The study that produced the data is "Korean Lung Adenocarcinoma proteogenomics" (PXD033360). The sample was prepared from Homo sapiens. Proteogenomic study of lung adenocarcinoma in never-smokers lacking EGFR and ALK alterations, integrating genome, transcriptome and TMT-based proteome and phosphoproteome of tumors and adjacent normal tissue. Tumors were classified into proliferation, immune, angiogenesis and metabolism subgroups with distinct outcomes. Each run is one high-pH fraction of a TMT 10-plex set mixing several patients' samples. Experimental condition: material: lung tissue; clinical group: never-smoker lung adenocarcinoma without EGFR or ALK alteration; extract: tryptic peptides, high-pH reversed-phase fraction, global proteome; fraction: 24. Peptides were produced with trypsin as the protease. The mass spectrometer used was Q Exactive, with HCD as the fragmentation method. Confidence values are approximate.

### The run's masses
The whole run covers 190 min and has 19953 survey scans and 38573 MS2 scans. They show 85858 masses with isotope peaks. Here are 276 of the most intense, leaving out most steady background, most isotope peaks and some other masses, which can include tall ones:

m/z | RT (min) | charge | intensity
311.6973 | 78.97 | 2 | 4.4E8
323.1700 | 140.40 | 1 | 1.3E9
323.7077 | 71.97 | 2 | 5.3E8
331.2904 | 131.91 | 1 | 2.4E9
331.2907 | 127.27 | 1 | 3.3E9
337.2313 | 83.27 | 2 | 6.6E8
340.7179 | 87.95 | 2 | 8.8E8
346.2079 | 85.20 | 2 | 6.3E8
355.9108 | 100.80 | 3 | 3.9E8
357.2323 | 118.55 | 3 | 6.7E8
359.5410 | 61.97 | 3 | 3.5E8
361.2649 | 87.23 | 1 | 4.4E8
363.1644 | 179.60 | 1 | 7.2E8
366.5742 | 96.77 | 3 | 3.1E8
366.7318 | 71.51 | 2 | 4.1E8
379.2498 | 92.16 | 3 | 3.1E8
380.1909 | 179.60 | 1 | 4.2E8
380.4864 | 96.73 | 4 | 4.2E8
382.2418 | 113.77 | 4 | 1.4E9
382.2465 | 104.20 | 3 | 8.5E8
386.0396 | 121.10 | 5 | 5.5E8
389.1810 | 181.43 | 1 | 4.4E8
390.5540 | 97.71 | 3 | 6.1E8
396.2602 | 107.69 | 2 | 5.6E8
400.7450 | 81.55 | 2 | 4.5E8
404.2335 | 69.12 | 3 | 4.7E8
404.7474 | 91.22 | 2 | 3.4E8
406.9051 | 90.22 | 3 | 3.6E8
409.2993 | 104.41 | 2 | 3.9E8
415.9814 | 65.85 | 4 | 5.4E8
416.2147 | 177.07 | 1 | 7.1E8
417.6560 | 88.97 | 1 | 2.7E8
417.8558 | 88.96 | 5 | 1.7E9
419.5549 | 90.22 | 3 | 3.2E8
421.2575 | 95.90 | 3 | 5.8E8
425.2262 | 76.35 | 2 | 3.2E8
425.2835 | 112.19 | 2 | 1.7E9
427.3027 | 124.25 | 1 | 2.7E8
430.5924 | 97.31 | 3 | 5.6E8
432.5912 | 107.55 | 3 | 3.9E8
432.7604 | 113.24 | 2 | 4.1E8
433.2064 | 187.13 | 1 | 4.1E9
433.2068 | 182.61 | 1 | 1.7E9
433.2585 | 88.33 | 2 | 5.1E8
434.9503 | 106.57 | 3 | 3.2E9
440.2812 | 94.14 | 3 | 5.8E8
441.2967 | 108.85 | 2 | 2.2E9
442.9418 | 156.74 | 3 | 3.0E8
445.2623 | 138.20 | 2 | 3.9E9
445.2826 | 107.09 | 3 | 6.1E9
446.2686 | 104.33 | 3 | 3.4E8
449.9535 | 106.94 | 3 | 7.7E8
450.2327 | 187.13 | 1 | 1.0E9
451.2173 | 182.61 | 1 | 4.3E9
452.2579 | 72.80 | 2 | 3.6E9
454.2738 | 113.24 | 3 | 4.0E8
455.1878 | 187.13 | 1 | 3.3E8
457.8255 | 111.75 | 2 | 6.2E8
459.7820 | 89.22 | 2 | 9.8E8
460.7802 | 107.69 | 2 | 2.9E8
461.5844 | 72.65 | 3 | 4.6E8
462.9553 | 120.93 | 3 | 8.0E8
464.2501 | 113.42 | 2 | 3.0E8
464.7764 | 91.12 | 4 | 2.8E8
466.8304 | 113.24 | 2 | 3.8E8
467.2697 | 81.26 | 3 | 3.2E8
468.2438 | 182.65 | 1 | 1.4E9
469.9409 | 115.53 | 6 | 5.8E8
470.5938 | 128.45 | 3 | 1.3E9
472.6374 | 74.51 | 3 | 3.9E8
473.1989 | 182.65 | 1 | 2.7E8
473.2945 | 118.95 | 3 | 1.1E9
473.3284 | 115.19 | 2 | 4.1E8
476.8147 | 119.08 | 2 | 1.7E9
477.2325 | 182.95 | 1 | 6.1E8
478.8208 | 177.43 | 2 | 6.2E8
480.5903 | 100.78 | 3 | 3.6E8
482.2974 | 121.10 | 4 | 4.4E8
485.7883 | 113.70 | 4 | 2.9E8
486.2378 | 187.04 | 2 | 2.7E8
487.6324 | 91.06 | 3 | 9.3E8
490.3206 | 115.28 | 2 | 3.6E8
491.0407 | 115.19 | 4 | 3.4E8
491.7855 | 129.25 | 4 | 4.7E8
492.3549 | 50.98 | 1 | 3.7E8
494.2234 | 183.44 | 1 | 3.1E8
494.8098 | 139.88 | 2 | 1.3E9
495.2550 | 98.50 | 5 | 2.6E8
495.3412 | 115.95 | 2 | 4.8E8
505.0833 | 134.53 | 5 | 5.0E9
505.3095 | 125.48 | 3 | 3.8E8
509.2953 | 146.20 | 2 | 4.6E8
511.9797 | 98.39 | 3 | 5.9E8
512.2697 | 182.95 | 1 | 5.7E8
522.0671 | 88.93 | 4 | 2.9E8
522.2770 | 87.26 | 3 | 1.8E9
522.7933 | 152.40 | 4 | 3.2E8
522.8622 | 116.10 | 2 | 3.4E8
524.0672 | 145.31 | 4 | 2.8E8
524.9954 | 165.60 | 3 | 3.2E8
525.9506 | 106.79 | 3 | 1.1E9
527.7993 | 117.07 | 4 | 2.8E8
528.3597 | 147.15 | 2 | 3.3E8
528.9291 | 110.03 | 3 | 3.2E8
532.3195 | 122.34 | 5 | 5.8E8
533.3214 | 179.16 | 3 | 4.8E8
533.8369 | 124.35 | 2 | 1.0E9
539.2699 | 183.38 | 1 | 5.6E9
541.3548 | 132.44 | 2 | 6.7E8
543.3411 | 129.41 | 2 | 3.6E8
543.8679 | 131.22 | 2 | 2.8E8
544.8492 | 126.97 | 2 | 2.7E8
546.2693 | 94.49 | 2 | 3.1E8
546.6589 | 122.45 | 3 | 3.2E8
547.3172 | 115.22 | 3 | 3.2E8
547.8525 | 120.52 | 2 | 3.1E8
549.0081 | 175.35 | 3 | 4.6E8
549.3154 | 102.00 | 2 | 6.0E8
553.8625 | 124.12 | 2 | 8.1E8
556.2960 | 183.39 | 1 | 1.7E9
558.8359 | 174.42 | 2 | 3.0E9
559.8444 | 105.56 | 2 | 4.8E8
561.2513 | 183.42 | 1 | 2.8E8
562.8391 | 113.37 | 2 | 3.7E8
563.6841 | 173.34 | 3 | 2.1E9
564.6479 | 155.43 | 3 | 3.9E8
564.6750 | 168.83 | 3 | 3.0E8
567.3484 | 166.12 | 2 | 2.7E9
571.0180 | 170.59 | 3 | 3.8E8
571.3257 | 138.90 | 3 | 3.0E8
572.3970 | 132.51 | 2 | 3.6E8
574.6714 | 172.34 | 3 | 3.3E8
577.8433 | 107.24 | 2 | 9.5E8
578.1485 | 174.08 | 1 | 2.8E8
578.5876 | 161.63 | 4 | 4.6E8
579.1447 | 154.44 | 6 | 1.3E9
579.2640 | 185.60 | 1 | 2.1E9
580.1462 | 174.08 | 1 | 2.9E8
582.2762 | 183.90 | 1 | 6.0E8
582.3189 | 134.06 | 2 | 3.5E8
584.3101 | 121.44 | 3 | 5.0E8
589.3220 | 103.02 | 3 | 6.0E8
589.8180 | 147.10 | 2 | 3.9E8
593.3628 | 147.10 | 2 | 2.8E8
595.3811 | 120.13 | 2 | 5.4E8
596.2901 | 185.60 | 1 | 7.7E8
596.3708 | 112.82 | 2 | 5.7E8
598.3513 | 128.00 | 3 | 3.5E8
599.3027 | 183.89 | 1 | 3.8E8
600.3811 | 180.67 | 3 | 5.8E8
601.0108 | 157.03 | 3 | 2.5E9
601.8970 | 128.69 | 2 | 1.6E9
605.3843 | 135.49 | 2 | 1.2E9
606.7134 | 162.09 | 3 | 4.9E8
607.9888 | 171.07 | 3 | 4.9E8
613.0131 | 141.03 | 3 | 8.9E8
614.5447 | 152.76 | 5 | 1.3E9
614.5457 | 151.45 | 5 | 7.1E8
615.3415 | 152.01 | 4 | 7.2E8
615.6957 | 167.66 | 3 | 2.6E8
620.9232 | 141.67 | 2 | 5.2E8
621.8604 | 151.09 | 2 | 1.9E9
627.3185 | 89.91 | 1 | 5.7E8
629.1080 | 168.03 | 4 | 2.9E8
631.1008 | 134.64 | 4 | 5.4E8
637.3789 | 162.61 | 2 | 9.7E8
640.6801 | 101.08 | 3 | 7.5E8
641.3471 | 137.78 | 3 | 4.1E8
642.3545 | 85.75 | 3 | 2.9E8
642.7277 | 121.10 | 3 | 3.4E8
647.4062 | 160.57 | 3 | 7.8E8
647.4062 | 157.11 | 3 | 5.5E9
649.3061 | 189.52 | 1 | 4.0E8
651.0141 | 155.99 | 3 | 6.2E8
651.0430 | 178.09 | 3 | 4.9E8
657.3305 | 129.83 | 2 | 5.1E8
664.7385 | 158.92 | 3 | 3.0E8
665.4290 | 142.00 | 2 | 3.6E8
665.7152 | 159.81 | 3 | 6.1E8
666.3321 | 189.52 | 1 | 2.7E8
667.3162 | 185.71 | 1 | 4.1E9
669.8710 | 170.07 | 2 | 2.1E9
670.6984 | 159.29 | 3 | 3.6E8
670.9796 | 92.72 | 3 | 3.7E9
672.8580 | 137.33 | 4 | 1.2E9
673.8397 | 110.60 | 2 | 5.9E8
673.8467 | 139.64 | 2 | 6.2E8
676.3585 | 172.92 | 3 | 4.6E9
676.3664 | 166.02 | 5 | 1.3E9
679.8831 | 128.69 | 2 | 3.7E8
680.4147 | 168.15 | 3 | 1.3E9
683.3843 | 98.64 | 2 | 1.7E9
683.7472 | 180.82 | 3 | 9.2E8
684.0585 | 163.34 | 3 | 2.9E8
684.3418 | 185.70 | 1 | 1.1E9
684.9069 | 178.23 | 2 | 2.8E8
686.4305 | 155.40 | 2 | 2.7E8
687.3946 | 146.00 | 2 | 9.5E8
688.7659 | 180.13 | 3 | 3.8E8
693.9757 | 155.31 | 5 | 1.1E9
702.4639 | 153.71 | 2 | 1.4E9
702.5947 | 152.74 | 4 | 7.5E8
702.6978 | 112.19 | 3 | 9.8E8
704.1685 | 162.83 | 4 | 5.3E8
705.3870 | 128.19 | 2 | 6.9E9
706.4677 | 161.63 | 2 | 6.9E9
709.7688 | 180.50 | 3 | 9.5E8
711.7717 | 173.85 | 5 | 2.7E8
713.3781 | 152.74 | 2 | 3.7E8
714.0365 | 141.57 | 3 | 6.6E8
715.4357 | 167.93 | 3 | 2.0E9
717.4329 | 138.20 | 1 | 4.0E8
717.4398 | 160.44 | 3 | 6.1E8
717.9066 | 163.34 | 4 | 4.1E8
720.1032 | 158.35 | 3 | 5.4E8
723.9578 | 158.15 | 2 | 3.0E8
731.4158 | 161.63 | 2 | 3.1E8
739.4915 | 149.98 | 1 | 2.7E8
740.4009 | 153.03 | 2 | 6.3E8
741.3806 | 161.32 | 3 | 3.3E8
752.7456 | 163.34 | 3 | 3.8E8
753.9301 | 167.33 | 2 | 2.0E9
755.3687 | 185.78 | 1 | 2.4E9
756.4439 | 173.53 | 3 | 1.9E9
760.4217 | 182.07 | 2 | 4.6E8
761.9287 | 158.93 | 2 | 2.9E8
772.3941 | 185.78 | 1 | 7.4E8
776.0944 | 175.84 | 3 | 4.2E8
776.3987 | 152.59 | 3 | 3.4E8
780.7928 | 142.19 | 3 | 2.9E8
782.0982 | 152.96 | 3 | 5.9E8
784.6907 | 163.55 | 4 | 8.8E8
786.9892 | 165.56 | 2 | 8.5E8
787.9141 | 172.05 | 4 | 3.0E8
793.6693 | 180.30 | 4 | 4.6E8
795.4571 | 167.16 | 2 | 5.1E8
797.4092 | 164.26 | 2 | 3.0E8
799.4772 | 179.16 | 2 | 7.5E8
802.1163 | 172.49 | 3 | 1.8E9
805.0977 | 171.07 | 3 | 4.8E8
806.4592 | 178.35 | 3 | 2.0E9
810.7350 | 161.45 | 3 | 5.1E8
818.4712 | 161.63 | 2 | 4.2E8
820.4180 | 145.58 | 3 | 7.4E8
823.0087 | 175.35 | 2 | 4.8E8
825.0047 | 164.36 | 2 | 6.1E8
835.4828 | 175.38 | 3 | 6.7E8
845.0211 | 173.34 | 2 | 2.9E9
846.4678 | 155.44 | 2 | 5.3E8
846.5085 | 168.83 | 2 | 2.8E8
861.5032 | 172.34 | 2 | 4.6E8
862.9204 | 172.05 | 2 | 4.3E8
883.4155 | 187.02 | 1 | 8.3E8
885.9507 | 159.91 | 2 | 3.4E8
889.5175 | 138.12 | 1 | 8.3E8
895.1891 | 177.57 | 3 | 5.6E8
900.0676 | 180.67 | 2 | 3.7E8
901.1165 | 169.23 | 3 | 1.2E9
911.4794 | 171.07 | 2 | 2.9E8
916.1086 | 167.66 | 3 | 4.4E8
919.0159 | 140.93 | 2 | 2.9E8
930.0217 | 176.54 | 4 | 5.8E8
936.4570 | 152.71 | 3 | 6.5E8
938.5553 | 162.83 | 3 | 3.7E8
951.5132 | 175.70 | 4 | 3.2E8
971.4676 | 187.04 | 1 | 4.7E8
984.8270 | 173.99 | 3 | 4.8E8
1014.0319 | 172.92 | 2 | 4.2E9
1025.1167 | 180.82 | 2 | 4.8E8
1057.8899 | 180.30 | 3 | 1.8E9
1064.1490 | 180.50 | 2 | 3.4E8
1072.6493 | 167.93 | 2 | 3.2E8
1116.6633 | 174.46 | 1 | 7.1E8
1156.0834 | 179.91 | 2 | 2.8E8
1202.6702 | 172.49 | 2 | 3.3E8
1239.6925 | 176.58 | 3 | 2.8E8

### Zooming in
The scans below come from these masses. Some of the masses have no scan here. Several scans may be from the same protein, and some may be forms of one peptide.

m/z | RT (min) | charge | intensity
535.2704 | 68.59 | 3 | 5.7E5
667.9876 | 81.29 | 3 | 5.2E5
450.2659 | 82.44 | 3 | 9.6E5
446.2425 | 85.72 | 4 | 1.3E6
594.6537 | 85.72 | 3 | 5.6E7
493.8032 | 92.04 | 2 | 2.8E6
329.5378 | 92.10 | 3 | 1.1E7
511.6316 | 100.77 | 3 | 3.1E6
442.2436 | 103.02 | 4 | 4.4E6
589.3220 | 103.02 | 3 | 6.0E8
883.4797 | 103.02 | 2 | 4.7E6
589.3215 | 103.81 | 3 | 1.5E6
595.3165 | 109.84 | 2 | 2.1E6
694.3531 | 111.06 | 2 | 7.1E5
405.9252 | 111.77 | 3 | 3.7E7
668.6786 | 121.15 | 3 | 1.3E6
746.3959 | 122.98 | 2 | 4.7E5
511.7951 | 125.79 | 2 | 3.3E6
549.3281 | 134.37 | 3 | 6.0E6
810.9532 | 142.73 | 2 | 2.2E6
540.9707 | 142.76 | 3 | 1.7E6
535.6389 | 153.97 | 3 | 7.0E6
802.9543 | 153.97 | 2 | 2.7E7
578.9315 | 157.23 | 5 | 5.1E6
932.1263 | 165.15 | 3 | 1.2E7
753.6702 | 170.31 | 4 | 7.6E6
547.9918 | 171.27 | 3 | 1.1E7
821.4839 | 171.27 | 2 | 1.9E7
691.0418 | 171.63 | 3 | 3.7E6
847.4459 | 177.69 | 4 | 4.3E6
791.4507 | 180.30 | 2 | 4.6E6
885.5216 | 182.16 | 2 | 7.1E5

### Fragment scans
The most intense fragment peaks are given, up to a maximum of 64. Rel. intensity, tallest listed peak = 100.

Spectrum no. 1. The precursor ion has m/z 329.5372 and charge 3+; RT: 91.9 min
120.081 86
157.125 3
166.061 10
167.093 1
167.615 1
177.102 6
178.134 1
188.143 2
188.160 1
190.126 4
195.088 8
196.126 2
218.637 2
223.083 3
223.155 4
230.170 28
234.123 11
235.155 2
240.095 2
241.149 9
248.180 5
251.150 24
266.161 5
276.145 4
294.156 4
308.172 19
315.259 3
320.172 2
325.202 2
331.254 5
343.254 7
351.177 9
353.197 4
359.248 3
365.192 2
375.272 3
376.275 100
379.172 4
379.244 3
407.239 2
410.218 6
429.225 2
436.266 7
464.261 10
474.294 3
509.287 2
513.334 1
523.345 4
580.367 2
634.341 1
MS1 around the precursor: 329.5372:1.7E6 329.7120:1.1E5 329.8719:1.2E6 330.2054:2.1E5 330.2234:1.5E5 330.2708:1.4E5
What it could be:
1. IHGVGFK[+229.1629]	0.98
From: Large ribosomal subunit protein eL31 (RPL31, P62899)
Explained peaks:
120.081  imm F
167.093  int. HG-CO
195.088  int. HG
223.155  a2
230.170  intact tag
251.150  b2
294.156  int. HGV
308.172  b3
351.177  int. HGVG
359.248  y1-NH3
376.275  y1
379.244  a4
407.239  b4
436.266  a5
464.261  b5
523.345  y2
580.367  y3

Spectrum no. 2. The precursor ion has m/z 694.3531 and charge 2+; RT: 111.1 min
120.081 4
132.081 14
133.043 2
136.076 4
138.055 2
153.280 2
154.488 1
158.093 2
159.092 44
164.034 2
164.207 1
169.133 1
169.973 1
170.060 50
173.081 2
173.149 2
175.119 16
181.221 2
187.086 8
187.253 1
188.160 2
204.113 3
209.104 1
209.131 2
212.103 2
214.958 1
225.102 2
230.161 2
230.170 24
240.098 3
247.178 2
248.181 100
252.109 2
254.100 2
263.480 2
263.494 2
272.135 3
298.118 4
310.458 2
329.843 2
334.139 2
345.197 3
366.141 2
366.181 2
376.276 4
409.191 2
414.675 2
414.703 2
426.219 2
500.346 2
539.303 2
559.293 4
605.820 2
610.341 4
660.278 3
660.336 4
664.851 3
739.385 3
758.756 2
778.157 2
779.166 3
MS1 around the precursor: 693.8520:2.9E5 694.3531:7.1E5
What it could be: unknown

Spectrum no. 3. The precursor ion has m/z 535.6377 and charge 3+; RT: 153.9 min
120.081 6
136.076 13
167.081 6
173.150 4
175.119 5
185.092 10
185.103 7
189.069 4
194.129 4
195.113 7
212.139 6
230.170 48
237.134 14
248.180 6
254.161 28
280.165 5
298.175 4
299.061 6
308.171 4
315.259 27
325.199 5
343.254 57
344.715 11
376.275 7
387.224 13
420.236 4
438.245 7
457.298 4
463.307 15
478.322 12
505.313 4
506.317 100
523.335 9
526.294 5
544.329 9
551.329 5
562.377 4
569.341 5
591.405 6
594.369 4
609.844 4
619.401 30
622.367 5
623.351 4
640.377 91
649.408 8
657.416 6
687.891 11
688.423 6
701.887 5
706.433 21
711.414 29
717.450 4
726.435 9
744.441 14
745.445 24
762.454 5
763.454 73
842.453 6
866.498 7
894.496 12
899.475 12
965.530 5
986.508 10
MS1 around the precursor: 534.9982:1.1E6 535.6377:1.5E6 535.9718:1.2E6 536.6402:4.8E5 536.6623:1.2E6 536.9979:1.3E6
What it could be:
1. [+229.1629]-IYISGMAPRPSLA	0.99
From: Vitronectin (VTN, P04004)
Explained peaks:
136.076  imm Y
167.081  int. PS-H2O
185.092  int. PS
189.069  int. GM
230.170  intact tag
254.161  int. PR
280.165  int. PSL-H2O
298.175  int. PSL
315.259  a1
325.199  int. APR
343.254  b1
387.224  y4
438.245  int. PRPS
478.322  a2
506.317  b2
526.294  y5-NH3
551.329  int. PRPSL
591.405  a3
609.844  b9++
619.401  b3
622.367  y6-H2O
623.351  y6-NH3
640.377  y6
688.423  b4-H2O
701.887  b11++
706.433  b4
711.414  y7
745.445  b5-H2O
763.454  b5
842.453  y8
866.498  a6
894.496  b6
899.475  y9
965.530  b7
986.508  y10

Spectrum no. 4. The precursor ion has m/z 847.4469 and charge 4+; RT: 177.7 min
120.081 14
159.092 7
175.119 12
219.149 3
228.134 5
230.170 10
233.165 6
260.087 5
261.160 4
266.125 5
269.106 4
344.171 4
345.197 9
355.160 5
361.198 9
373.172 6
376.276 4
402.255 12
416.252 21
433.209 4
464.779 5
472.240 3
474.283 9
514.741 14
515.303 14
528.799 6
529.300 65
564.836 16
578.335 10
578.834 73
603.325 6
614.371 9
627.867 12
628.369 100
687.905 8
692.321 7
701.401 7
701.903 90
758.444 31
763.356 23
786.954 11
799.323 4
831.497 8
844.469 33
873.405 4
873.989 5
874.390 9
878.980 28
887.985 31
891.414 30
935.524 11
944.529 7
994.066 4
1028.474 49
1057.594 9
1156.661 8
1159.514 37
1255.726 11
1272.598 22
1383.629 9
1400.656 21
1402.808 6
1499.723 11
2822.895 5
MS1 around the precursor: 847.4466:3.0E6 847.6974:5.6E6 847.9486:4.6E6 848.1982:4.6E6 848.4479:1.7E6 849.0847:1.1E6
What it could be:
1. [+229.1629]-DK[+229.1629]EPEVVFIGDSLVQLMHQC[+57.0215]EIWR	0.99
From: Platelet-activating factor acetylhydrolase IB subunit alpha1 (PAFAH1B3, Q15102)
Explained peaks:
120.081  imm F
159.092  imm W
175.119  y1
228.134  int. VQ
230.170  intact tag
233.165  int. FI-CO
260.087  int. GDS
261.160  int. FI
266.125  int. HQ
269.106  int. MH
344.171  y2-NH3
345.197  b1
361.198  y2
373.172  y5-H2O++
416.252  b3++
433.209  int. FIGD
464.779  b4++
474.283  y3
514.741  y7++
529.300  b5++
578.834  b6++
603.325  y4
628.369  b7++
692.321  y10-NH3++
701.903  b8++
758.444  b9++
763.356  y5
786.954  b10++
831.497  b3
844.469  b11++
873.405  y6-H2O
874.390  y6-NH3
878.980  b12-H2O++
887.985  b12++
891.414  y6
935.524  b13-H2O++
944.529  b13++
994.066  b14++
1028.474  y7
1057.594  b5
1156.661  b6
1159.514  y8
1255.726  b7
1272.598  y9
1383.629  y10-NH3
1400.656  y10
1402.808  b8
1499.723  y11

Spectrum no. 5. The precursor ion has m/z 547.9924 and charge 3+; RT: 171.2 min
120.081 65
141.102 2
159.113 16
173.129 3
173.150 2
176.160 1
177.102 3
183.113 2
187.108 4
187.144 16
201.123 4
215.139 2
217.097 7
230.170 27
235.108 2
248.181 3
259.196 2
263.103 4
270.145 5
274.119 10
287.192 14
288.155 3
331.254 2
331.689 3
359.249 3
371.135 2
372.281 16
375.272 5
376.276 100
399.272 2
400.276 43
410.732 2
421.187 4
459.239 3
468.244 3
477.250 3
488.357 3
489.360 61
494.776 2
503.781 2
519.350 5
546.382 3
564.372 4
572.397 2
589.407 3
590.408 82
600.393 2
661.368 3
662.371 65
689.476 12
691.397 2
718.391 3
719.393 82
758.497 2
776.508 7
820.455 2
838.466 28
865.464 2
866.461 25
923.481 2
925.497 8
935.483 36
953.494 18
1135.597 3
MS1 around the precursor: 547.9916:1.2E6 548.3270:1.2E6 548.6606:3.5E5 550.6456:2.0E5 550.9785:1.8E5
What it could be:
1. [+229.1629]-GIFN[+0.9840]GFSVTLK[+229.1629]	0.98
From: Solute carrier family 25 member 3 (SLC25A3, Q00325)
Explained peaks:
120.081  imm F
159.113  int. SV-CO
173.129  int. VT-CO
183.113  int. VT-H2O
187.108  int. SV
187.144  int. TL-CO
201.123  int. VT
215.139  int. TL
217.097  int. FS-H2O
230.170  intact tag
235.108  int. FS
259.196  a1
263.103  int. FN[+0.9840]
270.145  int. SVT-H2O
287.192  b1
288.155  int. SVT
359.249  y1-NH3
372.281  a2
376.276  y1
400.276  b2
489.360  y2
519.350  a3
572.397  y3-H2O
590.408  y3
662.371  b4
689.476  y4
691.397  a5
719.393  b5
758.497  y5-H2O
776.508  y5
838.466  a6
866.461  b6
925.497  a7
935.483  b7-H2O
953.494  b7
1135.597  b9-H2O

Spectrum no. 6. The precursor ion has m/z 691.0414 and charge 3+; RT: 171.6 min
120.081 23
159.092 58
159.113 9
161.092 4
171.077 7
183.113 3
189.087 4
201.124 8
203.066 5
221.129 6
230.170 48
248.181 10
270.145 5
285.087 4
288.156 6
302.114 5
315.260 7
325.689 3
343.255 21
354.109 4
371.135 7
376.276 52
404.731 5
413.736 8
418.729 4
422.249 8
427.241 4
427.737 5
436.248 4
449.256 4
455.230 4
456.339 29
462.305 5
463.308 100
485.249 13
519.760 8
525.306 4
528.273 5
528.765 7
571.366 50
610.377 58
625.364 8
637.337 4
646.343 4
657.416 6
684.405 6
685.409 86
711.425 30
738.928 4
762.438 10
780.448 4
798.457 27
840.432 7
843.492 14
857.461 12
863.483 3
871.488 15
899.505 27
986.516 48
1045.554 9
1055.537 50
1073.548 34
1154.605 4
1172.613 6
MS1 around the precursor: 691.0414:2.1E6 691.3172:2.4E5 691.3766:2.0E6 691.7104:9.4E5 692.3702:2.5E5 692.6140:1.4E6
What it could be:
1. [+229.1629]-LLDNWDSVTSTFSK[+229.1629]	0.99
From: Apolipoprotein A-I (APOA1, P02647)
Explained peaks:
120.081  imm F
159.092  imm W
161.092  int. TS-CO
171.077  int. TS-H2O
183.113  int. VT-H2O
189.087  int. TS
201.124  int. VT
203.066  int. DS
230.170  intact tag
270.145  int. SVT-H2O
288.156  int. SVT
302.114  int. WD
315.260  a1
343.255  b1
376.276  y1
456.339  b2
463.308  y2
571.366  b3
610.377  y3
657.416  a4
685.409  b4
711.425  y4
780.448  y5-H2O
798.457  y5
843.492  a5
871.488  b5
899.505  y6
986.516  b6
1045.554  a7
1055.537  b7-H2O
1073.548  b7
1154.605  b8-H2O
1172.613  b8

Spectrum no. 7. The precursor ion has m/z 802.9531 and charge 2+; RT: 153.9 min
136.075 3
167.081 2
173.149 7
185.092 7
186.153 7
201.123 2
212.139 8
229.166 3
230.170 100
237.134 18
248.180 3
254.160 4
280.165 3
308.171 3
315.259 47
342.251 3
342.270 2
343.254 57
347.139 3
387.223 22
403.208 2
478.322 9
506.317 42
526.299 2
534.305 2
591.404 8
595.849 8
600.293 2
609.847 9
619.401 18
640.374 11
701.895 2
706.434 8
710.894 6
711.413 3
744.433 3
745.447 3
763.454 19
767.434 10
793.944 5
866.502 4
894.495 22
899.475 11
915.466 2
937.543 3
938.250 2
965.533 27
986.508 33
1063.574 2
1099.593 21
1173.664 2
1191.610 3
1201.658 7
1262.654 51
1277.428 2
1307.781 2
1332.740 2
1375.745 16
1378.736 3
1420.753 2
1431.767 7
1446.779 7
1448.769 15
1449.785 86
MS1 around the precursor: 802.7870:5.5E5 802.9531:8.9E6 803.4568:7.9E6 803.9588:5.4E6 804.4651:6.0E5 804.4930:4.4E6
The same neutral mass as scan 3, in a different charge state and at about the same time. The peaks in common include that scan's b7, b9++, b11++, y4, y6, y7, y9 and y10.
What it could be:
1. [+229.1629]-IYISGMAPRPSLA	0.99
From: Vitronectin (VTN, P04004)
Explained peaks:
136.075  imm Y
167.081  int. PS-H2O
185.092  int. PS
201.123  int. IS
230.170  intact tag
254.160  int. PR
315.259  a1
343.254  b1
347.139  int. SGMA
387.223  y4
478.322  a2
506.317  b2
526.299  y5-NH3
591.404  a3
609.847  b9++
619.401  b3
640.374  y6
701.895  b11++
706.434  b4
711.413  y7
745.447  b5-H2O
763.454  b5
793.944  parent-H2O++
866.502  a6
894.495  b6
899.475  y9
937.543  a7
965.533  b7
986.508  y10
1099.593  y11
1201.658  b9-NH3
1262.654  y12

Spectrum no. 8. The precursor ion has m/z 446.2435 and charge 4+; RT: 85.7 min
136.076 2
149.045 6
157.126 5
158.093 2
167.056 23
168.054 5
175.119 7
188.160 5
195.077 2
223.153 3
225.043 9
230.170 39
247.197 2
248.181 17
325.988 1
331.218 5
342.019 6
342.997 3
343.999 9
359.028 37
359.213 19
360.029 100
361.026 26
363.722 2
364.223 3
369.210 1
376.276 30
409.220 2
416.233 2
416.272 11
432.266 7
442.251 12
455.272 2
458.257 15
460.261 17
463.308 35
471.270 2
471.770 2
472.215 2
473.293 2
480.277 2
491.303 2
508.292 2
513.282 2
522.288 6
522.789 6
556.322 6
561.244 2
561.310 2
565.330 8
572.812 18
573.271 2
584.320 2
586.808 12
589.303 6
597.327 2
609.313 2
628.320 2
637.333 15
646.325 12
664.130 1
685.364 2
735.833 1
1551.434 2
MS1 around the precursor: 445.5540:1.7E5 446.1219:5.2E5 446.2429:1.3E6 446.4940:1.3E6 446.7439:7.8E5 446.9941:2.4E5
What it could be:
1. [+229.1629]-ETEGLRQEM[+15.9949]SK[+229.1629]	0.99
From: Apolipoprotein A-I (APOA1, P02647)
Explained peaks:
223.153  y2-H2O++
230.170  intact tag
331.218  a1
359.213  b1
376.276  y1
432.266  a2
442.251  b2-H2O
455.272  int. GLRQ
458.257  b6++
460.261  b2
463.308  y2
513.282  b7-H2O++
522.288  b7++
522.789  b7++ M+1
561.244  int. RQEM[+15.9949]
561.310  a3
565.330  y8-CH4SO++
586.808  b8++
589.303  b3
597.327  y8++
628.320  b4-H2O
646.325  b4

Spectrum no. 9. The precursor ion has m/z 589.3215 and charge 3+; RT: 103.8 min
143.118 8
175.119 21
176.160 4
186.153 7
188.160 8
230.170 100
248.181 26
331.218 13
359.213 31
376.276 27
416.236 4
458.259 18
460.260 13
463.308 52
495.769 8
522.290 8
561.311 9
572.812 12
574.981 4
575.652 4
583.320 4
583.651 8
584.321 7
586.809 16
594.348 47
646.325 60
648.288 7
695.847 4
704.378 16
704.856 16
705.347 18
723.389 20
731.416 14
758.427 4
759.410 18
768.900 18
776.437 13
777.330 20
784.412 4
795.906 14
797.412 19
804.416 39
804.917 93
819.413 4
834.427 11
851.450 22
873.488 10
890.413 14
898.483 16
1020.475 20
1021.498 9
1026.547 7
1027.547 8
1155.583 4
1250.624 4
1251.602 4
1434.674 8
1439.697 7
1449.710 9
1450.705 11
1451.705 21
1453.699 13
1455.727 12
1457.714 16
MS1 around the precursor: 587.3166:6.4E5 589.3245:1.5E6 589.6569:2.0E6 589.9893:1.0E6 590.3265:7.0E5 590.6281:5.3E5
Compared with scan 8, this peptide measures about 16.00 Da lighter. Shared peaks include that scan's b1, b2, b4, b6++, b7++, b8++, y1 and y2.
What it could be:
1. [+229.1629]-ETEGLRQEMSK[+229.1629]	0.99
From: Apolipoprotein A-I (APOA1, P02647)
Explained peaks:
230.170  intact tag
331.218  a1
359.213  b1
376.276  y1
458.259  b6++
460.260  b2
463.308  y2
495.769  y6-NH3++
522.290  b7++
561.311  a3
583.320  parent-H2O+++
583.651  parent-NH3+++
586.809  b8++
594.348  y3
646.325  b4
695.847  b10++
704.378  y10++
723.389  y4
731.416  a5
759.410  b5
834.427  y5-NH3
851.450  y5
898.483  b6-NH3
1026.547  b7-NH3
1027.547  b7-NH3 M+1
1155.583  b8-NH3

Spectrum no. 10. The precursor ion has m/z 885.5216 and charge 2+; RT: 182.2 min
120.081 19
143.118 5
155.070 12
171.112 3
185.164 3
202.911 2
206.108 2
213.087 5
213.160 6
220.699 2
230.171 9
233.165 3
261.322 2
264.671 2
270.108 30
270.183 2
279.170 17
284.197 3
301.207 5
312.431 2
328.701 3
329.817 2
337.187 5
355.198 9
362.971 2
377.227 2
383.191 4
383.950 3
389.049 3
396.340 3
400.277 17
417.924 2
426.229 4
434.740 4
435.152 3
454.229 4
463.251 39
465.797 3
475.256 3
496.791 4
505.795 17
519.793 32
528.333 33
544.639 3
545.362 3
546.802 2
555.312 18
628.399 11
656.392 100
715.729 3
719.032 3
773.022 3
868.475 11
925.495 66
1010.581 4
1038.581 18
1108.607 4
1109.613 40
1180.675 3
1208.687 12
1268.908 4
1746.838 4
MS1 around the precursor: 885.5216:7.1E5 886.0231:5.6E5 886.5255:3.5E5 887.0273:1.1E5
What it could be:
1. [+229.1629]-AVQQPDGLAVLGIFL	0.99
From: Carbonic anhydrase 2 (CA2, P00918)
Explained peaks:
120.081  imm F
143.118  int. GL-CO
171.112  int. GL
185.164  int. VL-CO
213.087  int. PD
213.160  int. VL
230.171  intact tag
270.108  int. PDG
270.183  int. VLG
279.170  y2
284.197  int. LAV
301.207  b1
383.191  int. PDGL
400.277  b2
454.229  int. PDGLA
528.333  b3
628.399  a4
656.392  b4
868.475  b6
925.495  b7
1010.581  a8
1038.581  b8
1109.613  b9
1208.687  b10

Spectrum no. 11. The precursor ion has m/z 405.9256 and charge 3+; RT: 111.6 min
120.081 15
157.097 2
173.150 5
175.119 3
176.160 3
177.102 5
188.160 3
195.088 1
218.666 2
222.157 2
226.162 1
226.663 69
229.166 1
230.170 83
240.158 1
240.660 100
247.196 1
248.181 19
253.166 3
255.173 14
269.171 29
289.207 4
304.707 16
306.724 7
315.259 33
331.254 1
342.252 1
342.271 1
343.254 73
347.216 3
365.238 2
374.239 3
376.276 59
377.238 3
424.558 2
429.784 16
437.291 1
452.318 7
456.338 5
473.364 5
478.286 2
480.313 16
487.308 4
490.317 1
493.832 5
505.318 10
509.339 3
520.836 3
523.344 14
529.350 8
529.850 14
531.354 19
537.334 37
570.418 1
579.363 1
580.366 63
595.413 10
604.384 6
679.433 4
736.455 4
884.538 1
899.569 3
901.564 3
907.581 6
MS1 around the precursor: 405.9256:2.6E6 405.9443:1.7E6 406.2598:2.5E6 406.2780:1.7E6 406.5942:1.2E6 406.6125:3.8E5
Compared with scan 1, the neutral mass is about 229.17 Da heavier. Recurring here: scan 1's y1, y2 and y3. Moved by the same mass: scan 1's b2 to 480.313, b3 to 537.334.
What it could be:
1. [+229.1629]-IHGVGFK[+229.1629]	0.99
From: Large ribosomal subunit protein eL31 (RPL31, P62899)
Explained peaks:
120.081  imm F
157.097  int. GV
195.088  int. HG
230.170  intact tag
240.660  b2++
269.171  b3++
315.259  a1
343.254  b1
347.216  b5++
376.276  y1
452.318  a2
480.313  b2
509.339  a3
523.344  y2
537.334  b3
580.366  y3
679.433  y4
736.455  y5

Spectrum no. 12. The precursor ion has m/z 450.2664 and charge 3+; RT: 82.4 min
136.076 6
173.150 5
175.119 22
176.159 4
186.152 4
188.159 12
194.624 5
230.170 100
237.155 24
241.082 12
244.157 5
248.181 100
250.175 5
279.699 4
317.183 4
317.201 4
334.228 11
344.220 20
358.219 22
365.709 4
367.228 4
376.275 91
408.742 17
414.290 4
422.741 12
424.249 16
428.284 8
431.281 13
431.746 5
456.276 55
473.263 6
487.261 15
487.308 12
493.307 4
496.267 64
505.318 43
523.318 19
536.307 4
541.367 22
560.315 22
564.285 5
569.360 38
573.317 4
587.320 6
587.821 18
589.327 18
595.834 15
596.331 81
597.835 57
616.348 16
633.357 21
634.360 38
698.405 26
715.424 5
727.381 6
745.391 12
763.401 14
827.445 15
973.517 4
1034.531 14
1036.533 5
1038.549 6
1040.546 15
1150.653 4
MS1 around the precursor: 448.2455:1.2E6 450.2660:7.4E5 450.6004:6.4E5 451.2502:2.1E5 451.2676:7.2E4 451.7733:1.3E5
What it could be:
1. [+229.1629]-SRLEEEK[+229.1629]	0.85
2. [+229.1629]-SRIEEEK[+229.1629]	0.15
Leucine and isoleucine cannot be told apart here.
From: Mitotic spindle assembly checkpoint protein MAD1 (MAD1L1, Q9Y6D9) (or a close relative)
Explained peaks under the best match:
230.170  intact tag
237.155  b2++
244.157  y2-H2O++
317.201  b1
358.219  b4++
376.275  y1
422.741  b5++
456.276  b2-NH3
487.261  b6++
487.308  y2-H2O
505.318  y2
569.360  b3-NH3
616.348  y3-H2O
634.360  y3
698.405  b4-NH3
715.424  b4
745.391  y4-H2O
763.401  y4
827.445  b5-NH3
973.517  b6

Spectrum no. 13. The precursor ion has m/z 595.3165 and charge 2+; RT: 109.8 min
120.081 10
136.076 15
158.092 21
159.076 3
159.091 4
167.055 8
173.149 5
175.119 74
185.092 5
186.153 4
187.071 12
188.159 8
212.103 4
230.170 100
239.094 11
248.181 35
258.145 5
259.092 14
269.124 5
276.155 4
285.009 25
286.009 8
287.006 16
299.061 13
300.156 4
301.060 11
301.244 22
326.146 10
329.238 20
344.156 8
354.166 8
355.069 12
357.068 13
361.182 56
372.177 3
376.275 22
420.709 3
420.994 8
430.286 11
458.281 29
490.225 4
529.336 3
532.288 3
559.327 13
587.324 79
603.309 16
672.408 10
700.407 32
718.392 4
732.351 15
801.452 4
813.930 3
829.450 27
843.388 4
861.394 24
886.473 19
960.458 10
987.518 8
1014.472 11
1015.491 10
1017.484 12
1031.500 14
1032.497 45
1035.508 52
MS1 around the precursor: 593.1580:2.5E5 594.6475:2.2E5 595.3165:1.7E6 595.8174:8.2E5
What it could be:
1. [+229.1629]-VEELEGER	0.99
From: Mitotic spindle assembly checkpoint protein MAD1 (MAD1L1, Q9Y6D9)
Explained peaks:
158.092  y1-NH3
159.076  int. EG-CO
175.119  y1
187.071  int. EG
230.170  intact tag
259.092  int. EE
300.156  int. LEG
301.244  a1
329.238  b1
344.156  y3-NH3
354.166  int. EEL-H2O
361.182  y3
372.177  int. EEL
430.286  a2
458.281  b2
490.225  y4
559.327  a3
587.324  b3
603.309  y5
672.408  a4
700.407  b4
732.351  y6
801.452  a5
829.450  b5
843.388  y7-H2O
861.394  y7
886.473  b6

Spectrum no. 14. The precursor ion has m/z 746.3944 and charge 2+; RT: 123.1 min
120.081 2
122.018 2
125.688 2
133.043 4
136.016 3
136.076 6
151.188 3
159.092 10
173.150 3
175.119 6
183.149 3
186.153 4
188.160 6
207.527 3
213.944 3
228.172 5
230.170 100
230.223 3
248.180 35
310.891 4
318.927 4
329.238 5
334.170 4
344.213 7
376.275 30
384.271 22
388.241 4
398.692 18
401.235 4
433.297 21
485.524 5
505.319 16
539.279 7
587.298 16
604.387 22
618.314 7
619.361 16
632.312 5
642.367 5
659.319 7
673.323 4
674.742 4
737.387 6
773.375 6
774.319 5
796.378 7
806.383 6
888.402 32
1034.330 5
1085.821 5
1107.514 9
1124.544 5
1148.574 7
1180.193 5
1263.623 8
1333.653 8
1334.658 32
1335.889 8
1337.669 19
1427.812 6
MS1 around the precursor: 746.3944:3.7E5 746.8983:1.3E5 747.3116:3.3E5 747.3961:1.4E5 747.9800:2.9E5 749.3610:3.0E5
What it could be:
1. [+229.1629]-NGGEWDVEK[+229.1629]	0.99
From: Protein DOP1B (DOP1B, Q9Y3R5)
Explained peaks:
159.092  imm W
230.170  intact tag
344.213  b1
376.275  y1
401.235  b2
505.319  y2
587.298  b4
604.387  y3
737.387  parent-H2O++
773.375  b5
888.402  b6
1148.574  y8

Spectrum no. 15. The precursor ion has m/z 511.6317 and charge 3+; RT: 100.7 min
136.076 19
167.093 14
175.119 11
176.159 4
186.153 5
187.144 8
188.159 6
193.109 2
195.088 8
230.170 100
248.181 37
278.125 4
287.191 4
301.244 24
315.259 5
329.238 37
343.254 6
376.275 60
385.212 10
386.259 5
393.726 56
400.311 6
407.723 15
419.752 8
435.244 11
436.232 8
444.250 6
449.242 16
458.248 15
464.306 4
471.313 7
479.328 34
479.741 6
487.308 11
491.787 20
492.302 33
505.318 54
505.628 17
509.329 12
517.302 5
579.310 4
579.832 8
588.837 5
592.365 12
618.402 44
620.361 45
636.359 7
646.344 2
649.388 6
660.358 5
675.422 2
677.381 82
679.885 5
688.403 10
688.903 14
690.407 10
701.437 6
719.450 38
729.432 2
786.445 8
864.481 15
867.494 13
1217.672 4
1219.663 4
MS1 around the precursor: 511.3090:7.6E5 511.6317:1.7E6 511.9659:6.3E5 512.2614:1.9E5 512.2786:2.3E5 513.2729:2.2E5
What it could be:
1. [+229.1629]-VYQGHTLEK[+229.1629]	0.99
From: Alpha-1,3-mannosyl-glycoprotein 4-beta-N-acetylglucosaminyltransferase A (MGAT4A, Q9UM21)
Explained peaks:
136.076  imm Y
167.093  int. GH-CO
195.088  int. GH
230.170  intact tag
301.244  a1
329.238  b1
376.275  y1
407.723  b5++
419.752  y5-H2O++
449.242  b6-H2O++
458.248  b6++
464.306  a2
487.308  y2-H2O
492.302  b2
505.318  y2
505.628  parent-H2O+++
579.310  b8++
592.365  a3
618.402  y3
620.361  b3
649.388  a4
660.358  b4-NH3
677.381  b4
701.437  y4-H2O
719.450  y4

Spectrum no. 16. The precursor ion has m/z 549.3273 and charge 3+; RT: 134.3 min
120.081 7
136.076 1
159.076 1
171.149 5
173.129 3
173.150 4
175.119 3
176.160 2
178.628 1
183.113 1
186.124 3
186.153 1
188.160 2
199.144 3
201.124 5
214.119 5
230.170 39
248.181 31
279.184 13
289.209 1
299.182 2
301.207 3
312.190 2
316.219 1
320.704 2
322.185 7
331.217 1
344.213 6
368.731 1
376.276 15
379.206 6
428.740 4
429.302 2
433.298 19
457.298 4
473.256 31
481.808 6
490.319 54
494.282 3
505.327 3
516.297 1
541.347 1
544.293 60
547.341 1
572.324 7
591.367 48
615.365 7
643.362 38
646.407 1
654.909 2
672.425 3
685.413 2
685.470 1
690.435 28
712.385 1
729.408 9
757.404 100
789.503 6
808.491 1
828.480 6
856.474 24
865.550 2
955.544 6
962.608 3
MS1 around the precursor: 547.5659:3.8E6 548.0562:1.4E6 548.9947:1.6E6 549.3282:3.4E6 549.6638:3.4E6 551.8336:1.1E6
What it could be:
1. [+229.1629]-AGDAVNVVVTGGK[+229.1629] at M+1	0.99
From: EMILIN-2 (EMILIN2, Q9BXX0)
Explained peaks:
159.076  int. TG
171.149  int. VV-CO
173.129  int. VT-CO
183.113  int. VT-H2O
186.124  int. VN-CO
199.144  int. VV
201.124  int. VT
214.119  int. VN
230.170  intact tag
301.207  b1
376.276  y1
433.298  y2
473.256  b3
490.319  y3
516.297  a4
544.293  b4
591.367  y4
615.365  a5
643.362  b5
672.425  y5-H2O
690.435  y5
729.408  a6
757.404  b6
789.503  y6
828.480  a7
856.474  b7
955.544  b8

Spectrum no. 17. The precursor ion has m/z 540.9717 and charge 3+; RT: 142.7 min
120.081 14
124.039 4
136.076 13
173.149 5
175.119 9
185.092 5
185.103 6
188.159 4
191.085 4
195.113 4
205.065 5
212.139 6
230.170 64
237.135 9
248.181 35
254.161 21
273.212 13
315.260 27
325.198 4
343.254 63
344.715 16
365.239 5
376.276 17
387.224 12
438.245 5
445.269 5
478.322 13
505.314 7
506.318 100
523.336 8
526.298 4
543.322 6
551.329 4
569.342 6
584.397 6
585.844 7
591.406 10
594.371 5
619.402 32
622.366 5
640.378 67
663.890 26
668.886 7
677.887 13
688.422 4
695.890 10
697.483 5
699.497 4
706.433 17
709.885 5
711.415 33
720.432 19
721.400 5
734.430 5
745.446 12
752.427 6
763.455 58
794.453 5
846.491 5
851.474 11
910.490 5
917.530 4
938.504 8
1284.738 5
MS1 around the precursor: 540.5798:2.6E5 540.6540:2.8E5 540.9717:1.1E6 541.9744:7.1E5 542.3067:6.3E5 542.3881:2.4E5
Relative to scan 7, this peptide measures about 16.00 Da heavier. The peaks in common include scan 7's b1, b2, b3, b4, b5, y4, y6 and y7. Moved by the same mass, divided by the ion's charge: scan 7's b6 to 910.490, b11++ to 709.885.
What it could be:
1. [+229.1629]-IYISGM[+15.9949]APRPSLA	0.99
From: Vitronectin (VTN, P04004)
Explained peaks:
136.076  imm Y
185.092  int. PS
205.065  int. GM[+15.9949]
230.170  intact tag
254.161  int. PR
315.260  a1
325.198  int. APR
343.254  b1
387.224  y4
438.245  int. PRPS
478.322  a2
506.318  b2
526.298  y5-NH3
543.322  y5
551.329  int. PRPSL
591.406  a3
619.402  b3
622.366  y6-H2O
640.378  y6
688.422  b4-H2O
706.433  b4
709.885  b11++
711.415  y7
745.446  b5-H2O
763.455  b5
794.453  y8-CH4SO
846.491  b6-CH4SO
851.474  y9-CH4SO
910.490  b6
917.530  b7-CH4SO
938.504  y10-CH4SO

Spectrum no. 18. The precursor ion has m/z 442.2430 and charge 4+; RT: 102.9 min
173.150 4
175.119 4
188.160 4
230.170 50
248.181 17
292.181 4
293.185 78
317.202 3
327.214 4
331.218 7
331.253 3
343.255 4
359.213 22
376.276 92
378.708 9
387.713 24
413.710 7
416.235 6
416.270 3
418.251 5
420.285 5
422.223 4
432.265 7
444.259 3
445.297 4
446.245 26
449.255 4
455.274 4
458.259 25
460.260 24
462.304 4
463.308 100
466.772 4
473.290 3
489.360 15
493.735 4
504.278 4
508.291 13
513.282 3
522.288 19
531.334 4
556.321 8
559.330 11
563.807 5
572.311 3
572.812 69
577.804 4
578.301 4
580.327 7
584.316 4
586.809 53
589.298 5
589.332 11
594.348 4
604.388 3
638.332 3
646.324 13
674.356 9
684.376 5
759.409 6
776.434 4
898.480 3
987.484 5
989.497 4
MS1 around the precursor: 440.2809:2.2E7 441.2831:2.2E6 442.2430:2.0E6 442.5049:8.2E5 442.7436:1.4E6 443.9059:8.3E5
The same neutral mass as scan 9, at another charge. Recurring here: scan 9's b4, b5, b6++, b7++, b8++, y1, y2 and y3.
What it could be:
1. [+229.1629]-ETEGLRQEMSK[+229.1629]	0.99
From: Apolipoprotein A-I (APOA1, P02647)
Explained peaks:
230.170  intact tag
327.214  int. GLR
331.218  a1
359.213  b1
376.276  y1
432.265  a2
445.297  y2-H2O
449.255  b6-H2O++
455.274  int. GLRQ
458.259  b6++
460.260  b2
463.308  y2
504.278  y6++
513.282  b7-H2O++
522.288  b7++
577.804  b8-H2O++
578.301  b8-NH3++
580.327  y8-H2O++
586.809  b8++
589.298  b3
589.332  y8++
594.348  y3
646.324  b4
759.409  b5
898.480  b6-NH3

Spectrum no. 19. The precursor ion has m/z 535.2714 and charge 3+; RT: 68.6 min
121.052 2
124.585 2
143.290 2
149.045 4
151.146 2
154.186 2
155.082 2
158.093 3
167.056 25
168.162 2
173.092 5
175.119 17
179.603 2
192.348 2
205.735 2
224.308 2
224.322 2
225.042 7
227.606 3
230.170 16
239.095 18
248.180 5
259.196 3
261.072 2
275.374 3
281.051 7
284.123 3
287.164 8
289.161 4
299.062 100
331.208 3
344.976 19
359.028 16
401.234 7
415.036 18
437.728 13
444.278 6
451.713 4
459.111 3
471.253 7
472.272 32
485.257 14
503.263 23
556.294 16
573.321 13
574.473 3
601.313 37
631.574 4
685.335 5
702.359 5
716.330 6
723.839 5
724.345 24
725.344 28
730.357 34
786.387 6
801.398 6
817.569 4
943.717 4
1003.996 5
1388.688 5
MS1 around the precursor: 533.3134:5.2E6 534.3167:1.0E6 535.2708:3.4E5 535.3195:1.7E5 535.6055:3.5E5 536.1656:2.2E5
What it could be:
1. [+229.1629]-GGGAEEATEAGRGGR	0.99
From: Gamma-taxilin (TXLNG, Q9NUQ3)
Explained peaks:
158.093  y1-NH3
175.119  y1
230.170  intact tag
259.196  a1
287.164  y6++
289.161  y3
401.234  b3
437.728  y9++
444.278  a4
472.272  b4
485.257  y5-NH3
556.294  y6-NH3
573.321  y6
601.313  b5
685.335  y7-NH3
702.359  y7
730.357  b6
786.387  y8-NH3
801.398  b7

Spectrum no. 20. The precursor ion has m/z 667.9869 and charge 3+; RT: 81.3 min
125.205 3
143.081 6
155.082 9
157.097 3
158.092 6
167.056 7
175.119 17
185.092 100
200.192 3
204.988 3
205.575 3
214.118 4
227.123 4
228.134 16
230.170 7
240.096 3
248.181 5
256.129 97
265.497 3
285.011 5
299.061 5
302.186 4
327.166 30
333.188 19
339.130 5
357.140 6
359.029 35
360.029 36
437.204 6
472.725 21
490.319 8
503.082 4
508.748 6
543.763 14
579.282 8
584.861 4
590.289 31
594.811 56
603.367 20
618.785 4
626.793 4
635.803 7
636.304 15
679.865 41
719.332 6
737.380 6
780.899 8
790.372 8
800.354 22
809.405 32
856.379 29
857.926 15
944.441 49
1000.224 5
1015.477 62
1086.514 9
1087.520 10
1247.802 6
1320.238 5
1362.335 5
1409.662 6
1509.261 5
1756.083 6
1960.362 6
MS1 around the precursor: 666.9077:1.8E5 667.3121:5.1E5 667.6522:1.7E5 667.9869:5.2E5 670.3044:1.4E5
What it could be: unassigned

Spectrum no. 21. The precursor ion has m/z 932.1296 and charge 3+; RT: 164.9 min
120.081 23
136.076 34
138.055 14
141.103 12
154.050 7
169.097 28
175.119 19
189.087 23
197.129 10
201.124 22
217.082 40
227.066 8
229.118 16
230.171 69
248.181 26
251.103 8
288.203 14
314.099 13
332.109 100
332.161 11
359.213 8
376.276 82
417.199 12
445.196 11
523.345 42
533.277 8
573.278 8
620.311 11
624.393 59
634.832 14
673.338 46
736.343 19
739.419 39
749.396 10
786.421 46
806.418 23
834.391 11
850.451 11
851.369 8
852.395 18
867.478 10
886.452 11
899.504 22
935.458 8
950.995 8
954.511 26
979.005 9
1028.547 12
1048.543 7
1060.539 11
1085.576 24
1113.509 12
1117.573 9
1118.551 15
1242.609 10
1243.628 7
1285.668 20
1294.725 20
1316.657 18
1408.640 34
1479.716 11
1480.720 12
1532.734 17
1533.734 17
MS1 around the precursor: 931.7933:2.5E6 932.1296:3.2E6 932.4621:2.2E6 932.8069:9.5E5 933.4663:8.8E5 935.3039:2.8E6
What it could be:
1. [+229.1629]-EGAGELLEGISEGM[+15.9949]AGLEGFGQELR	0.99
From: FHF complex subunit HOOK-interacting protein 1B (FHIP1B, Q8N612)
Explained peaks:
120.081  imm F
175.119  y1
230.171  intact tag
288.203  y2
359.213  b1
673.338  b5
749.396  y6
786.421  b6
806.418  y7
899.504  b7
935.458  y8
1028.547  b8
1048.543  y9
1085.576  b9
1316.657  y13-CH4SO
1532.734  y15-CH4SO
1533.734  y15-CH4SO M+1

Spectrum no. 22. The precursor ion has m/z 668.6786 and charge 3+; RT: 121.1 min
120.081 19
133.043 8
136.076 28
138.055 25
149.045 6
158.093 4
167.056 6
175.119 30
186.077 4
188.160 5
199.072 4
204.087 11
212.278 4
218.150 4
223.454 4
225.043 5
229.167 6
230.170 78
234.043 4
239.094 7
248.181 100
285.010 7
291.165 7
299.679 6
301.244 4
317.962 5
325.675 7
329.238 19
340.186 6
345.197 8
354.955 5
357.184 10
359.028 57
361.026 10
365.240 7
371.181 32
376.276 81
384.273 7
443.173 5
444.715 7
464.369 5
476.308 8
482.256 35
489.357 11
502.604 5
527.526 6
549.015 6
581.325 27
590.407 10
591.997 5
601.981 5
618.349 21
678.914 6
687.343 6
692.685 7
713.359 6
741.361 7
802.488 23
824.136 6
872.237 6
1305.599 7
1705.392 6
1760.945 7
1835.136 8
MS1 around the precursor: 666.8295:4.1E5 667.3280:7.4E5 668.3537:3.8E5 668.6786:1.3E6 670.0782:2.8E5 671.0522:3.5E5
What it could be:
1. [+229.1629]-DHVC[+57.0215]FAENPDTIK[+229.1629]	0.95
From: C2 domain-containing protein 3 (C2CD3, Q4AC94)
Explained peaks:
120.081  imm F
133.043  imm C(cam)
230.170  intact tag
291.165  b3++
345.197  b1
371.181  b4++
376.276  y1
444.715  b5++
482.256  b2
489.357  y2
581.325  b3
590.407  y3
713.359  a4
741.361  b4
802.488  y5

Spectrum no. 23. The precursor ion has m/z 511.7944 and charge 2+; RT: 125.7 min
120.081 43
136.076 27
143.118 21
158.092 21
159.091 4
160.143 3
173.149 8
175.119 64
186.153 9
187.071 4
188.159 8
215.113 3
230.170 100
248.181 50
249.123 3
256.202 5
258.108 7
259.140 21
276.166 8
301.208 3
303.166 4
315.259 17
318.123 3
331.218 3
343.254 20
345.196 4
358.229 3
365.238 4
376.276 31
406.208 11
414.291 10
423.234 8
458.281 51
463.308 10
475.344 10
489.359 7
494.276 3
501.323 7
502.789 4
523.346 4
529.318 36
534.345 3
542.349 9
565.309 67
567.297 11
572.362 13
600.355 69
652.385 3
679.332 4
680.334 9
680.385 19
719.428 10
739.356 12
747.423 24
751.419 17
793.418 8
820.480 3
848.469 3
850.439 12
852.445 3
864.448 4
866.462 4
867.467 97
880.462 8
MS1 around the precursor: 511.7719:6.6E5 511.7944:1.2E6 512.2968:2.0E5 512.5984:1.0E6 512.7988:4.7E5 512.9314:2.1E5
What it could be:
1. [+229.1629]-IDAAFTR	0.99
From: Vitronectin (VTN, P04004)
Explained peaks:
120.081  imm F
158.092  y1-NH3
175.119  y1
187.071  int. DA
230.170  intact tag
249.123  int. FT
258.108  int. DAA
259.140  y2-NH3
276.166  y2
315.259  a1
343.254  b1
406.208  y3-NH3
423.234  y3
458.281  b2
494.276  y4
501.323  a3
502.789  parent-H2O++
529.318  b3
565.309  y5
572.362  a4
600.355  b4
680.334  y6
719.428  a5
747.423  b5
820.480  a6
848.469  b6

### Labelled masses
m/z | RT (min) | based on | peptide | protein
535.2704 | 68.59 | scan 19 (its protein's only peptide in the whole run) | [+229.1629]-GGGAEEATEAGRGGR | TXLNG (rests on one peptide)
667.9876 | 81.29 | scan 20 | unknown | -
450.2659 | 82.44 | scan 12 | [+229.1629]-SRLEEEK[+229.1629] | MAD1L1 (or a close relative)
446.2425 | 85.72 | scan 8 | [+229.1629]-ETEGLRQEM[+15.9949]SK[+229.1629] | APOA1
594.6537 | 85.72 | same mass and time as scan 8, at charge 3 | [+229.1629]-ETEGLRQEM[+15.9949]SK[+229.1629] | APOA1
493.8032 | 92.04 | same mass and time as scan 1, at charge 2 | IHGVGFK[+229.1629] | RPL31
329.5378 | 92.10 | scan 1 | IHGVGFK[+229.1629] | RPL31
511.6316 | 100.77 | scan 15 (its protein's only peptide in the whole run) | [+229.1629]-VYQGHTLEK[+229.1629] | MGAT4A (rests on one peptide)
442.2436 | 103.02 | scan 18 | [+229.1629]-ETEGLRQEMSK[+229.1629] | APOA1
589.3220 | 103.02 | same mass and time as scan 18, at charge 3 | [+229.1629]-ETEGLRQEMSK[+229.1629] | APOA1
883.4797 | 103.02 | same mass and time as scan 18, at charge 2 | [+229.1629]-ETEGLRQEMSK[+229.1629] | APOA1
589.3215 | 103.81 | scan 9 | [+229.1629]-ETEGLRQEMSK[+229.1629] | APOA1
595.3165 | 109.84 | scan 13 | [+229.1629]-VEELEGER | MAD1L1
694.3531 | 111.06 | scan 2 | unknown | -
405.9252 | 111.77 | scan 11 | [+229.1629]-IHGVGFK[+229.1629] | RPL31
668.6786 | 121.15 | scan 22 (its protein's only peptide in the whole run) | [+229.1629]-DHVC[+57.0215]FAENPDTIK[+229.1629] | C2CD3 (rests on one peptide)
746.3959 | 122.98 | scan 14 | [+229.1629]-NGGEWDVEK[+229.1629] | DOP1B
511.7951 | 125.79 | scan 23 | [+229.1629]-IDAAFTR | VTN
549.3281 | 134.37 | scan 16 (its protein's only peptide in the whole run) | [+229.1629]-AGDAVNVVVTGGK[+229.1629] at M+1 | EMILIN2 (rests on one peptide)
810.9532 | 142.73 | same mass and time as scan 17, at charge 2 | [+229.1629]-IYISGM[+15.9949]APRPSLA | VTN
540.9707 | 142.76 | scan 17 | [+229.1629]-IYISGM[+15.9949]APRPSLA | VTN
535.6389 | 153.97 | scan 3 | [+229.1629]-IYISGMAPRPSLA | VTN
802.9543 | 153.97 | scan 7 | [+229.1629]-IYISGMAPRPSLA | VTN
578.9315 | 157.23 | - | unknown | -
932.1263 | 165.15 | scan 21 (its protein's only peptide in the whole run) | [+229.1629]-EGAGELLEGISEGM[+15.9949]AGLEGFGQELR | FHIP1B (rests on one peptide)
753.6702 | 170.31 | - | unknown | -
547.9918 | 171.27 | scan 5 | [+229.1629]-GIFN[+0.9840]GFSVTLK[+229.1629] | SLC25A3
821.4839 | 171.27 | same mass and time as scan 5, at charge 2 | [+229.1629]-GIFN[+0.9840]GFSVTLK[+229.1629] | SLC25A3
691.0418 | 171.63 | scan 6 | [+229.1629]-LLDNWDSVTSTFSK[+229.1629] | APOA1
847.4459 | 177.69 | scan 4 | [+229.1629]-DK[+229.1629]EPEVVFIGDSLVQLMHQC[+57.0215]EIWR | PAFAH1B3
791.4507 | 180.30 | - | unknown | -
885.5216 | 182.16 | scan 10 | [+229.1629]-AVQQPDGLAVLGIFL | CA2

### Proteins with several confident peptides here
- Scans 3, 7, 17 and 23: 2 peptides of Vitronectin (VTN, P04004). These scans cover residues 206-212 and 354-366 of its 478 residues.
- Scans 6, 8, 9 and 18: 2 peptides of Apolipoprotein A-I (APOA1, P02647). These scans cover residues 70-83 and 102-112 of its 267 residues.
- Scans 12 and 13: 2 peptides of Mitotic spindle assembly checkpoint protein MAD1 (MAD1L1, Q9Y6D9). These scans cover residues 505-519 of its 718 residues. 1 of the peptides could also come from a close relative.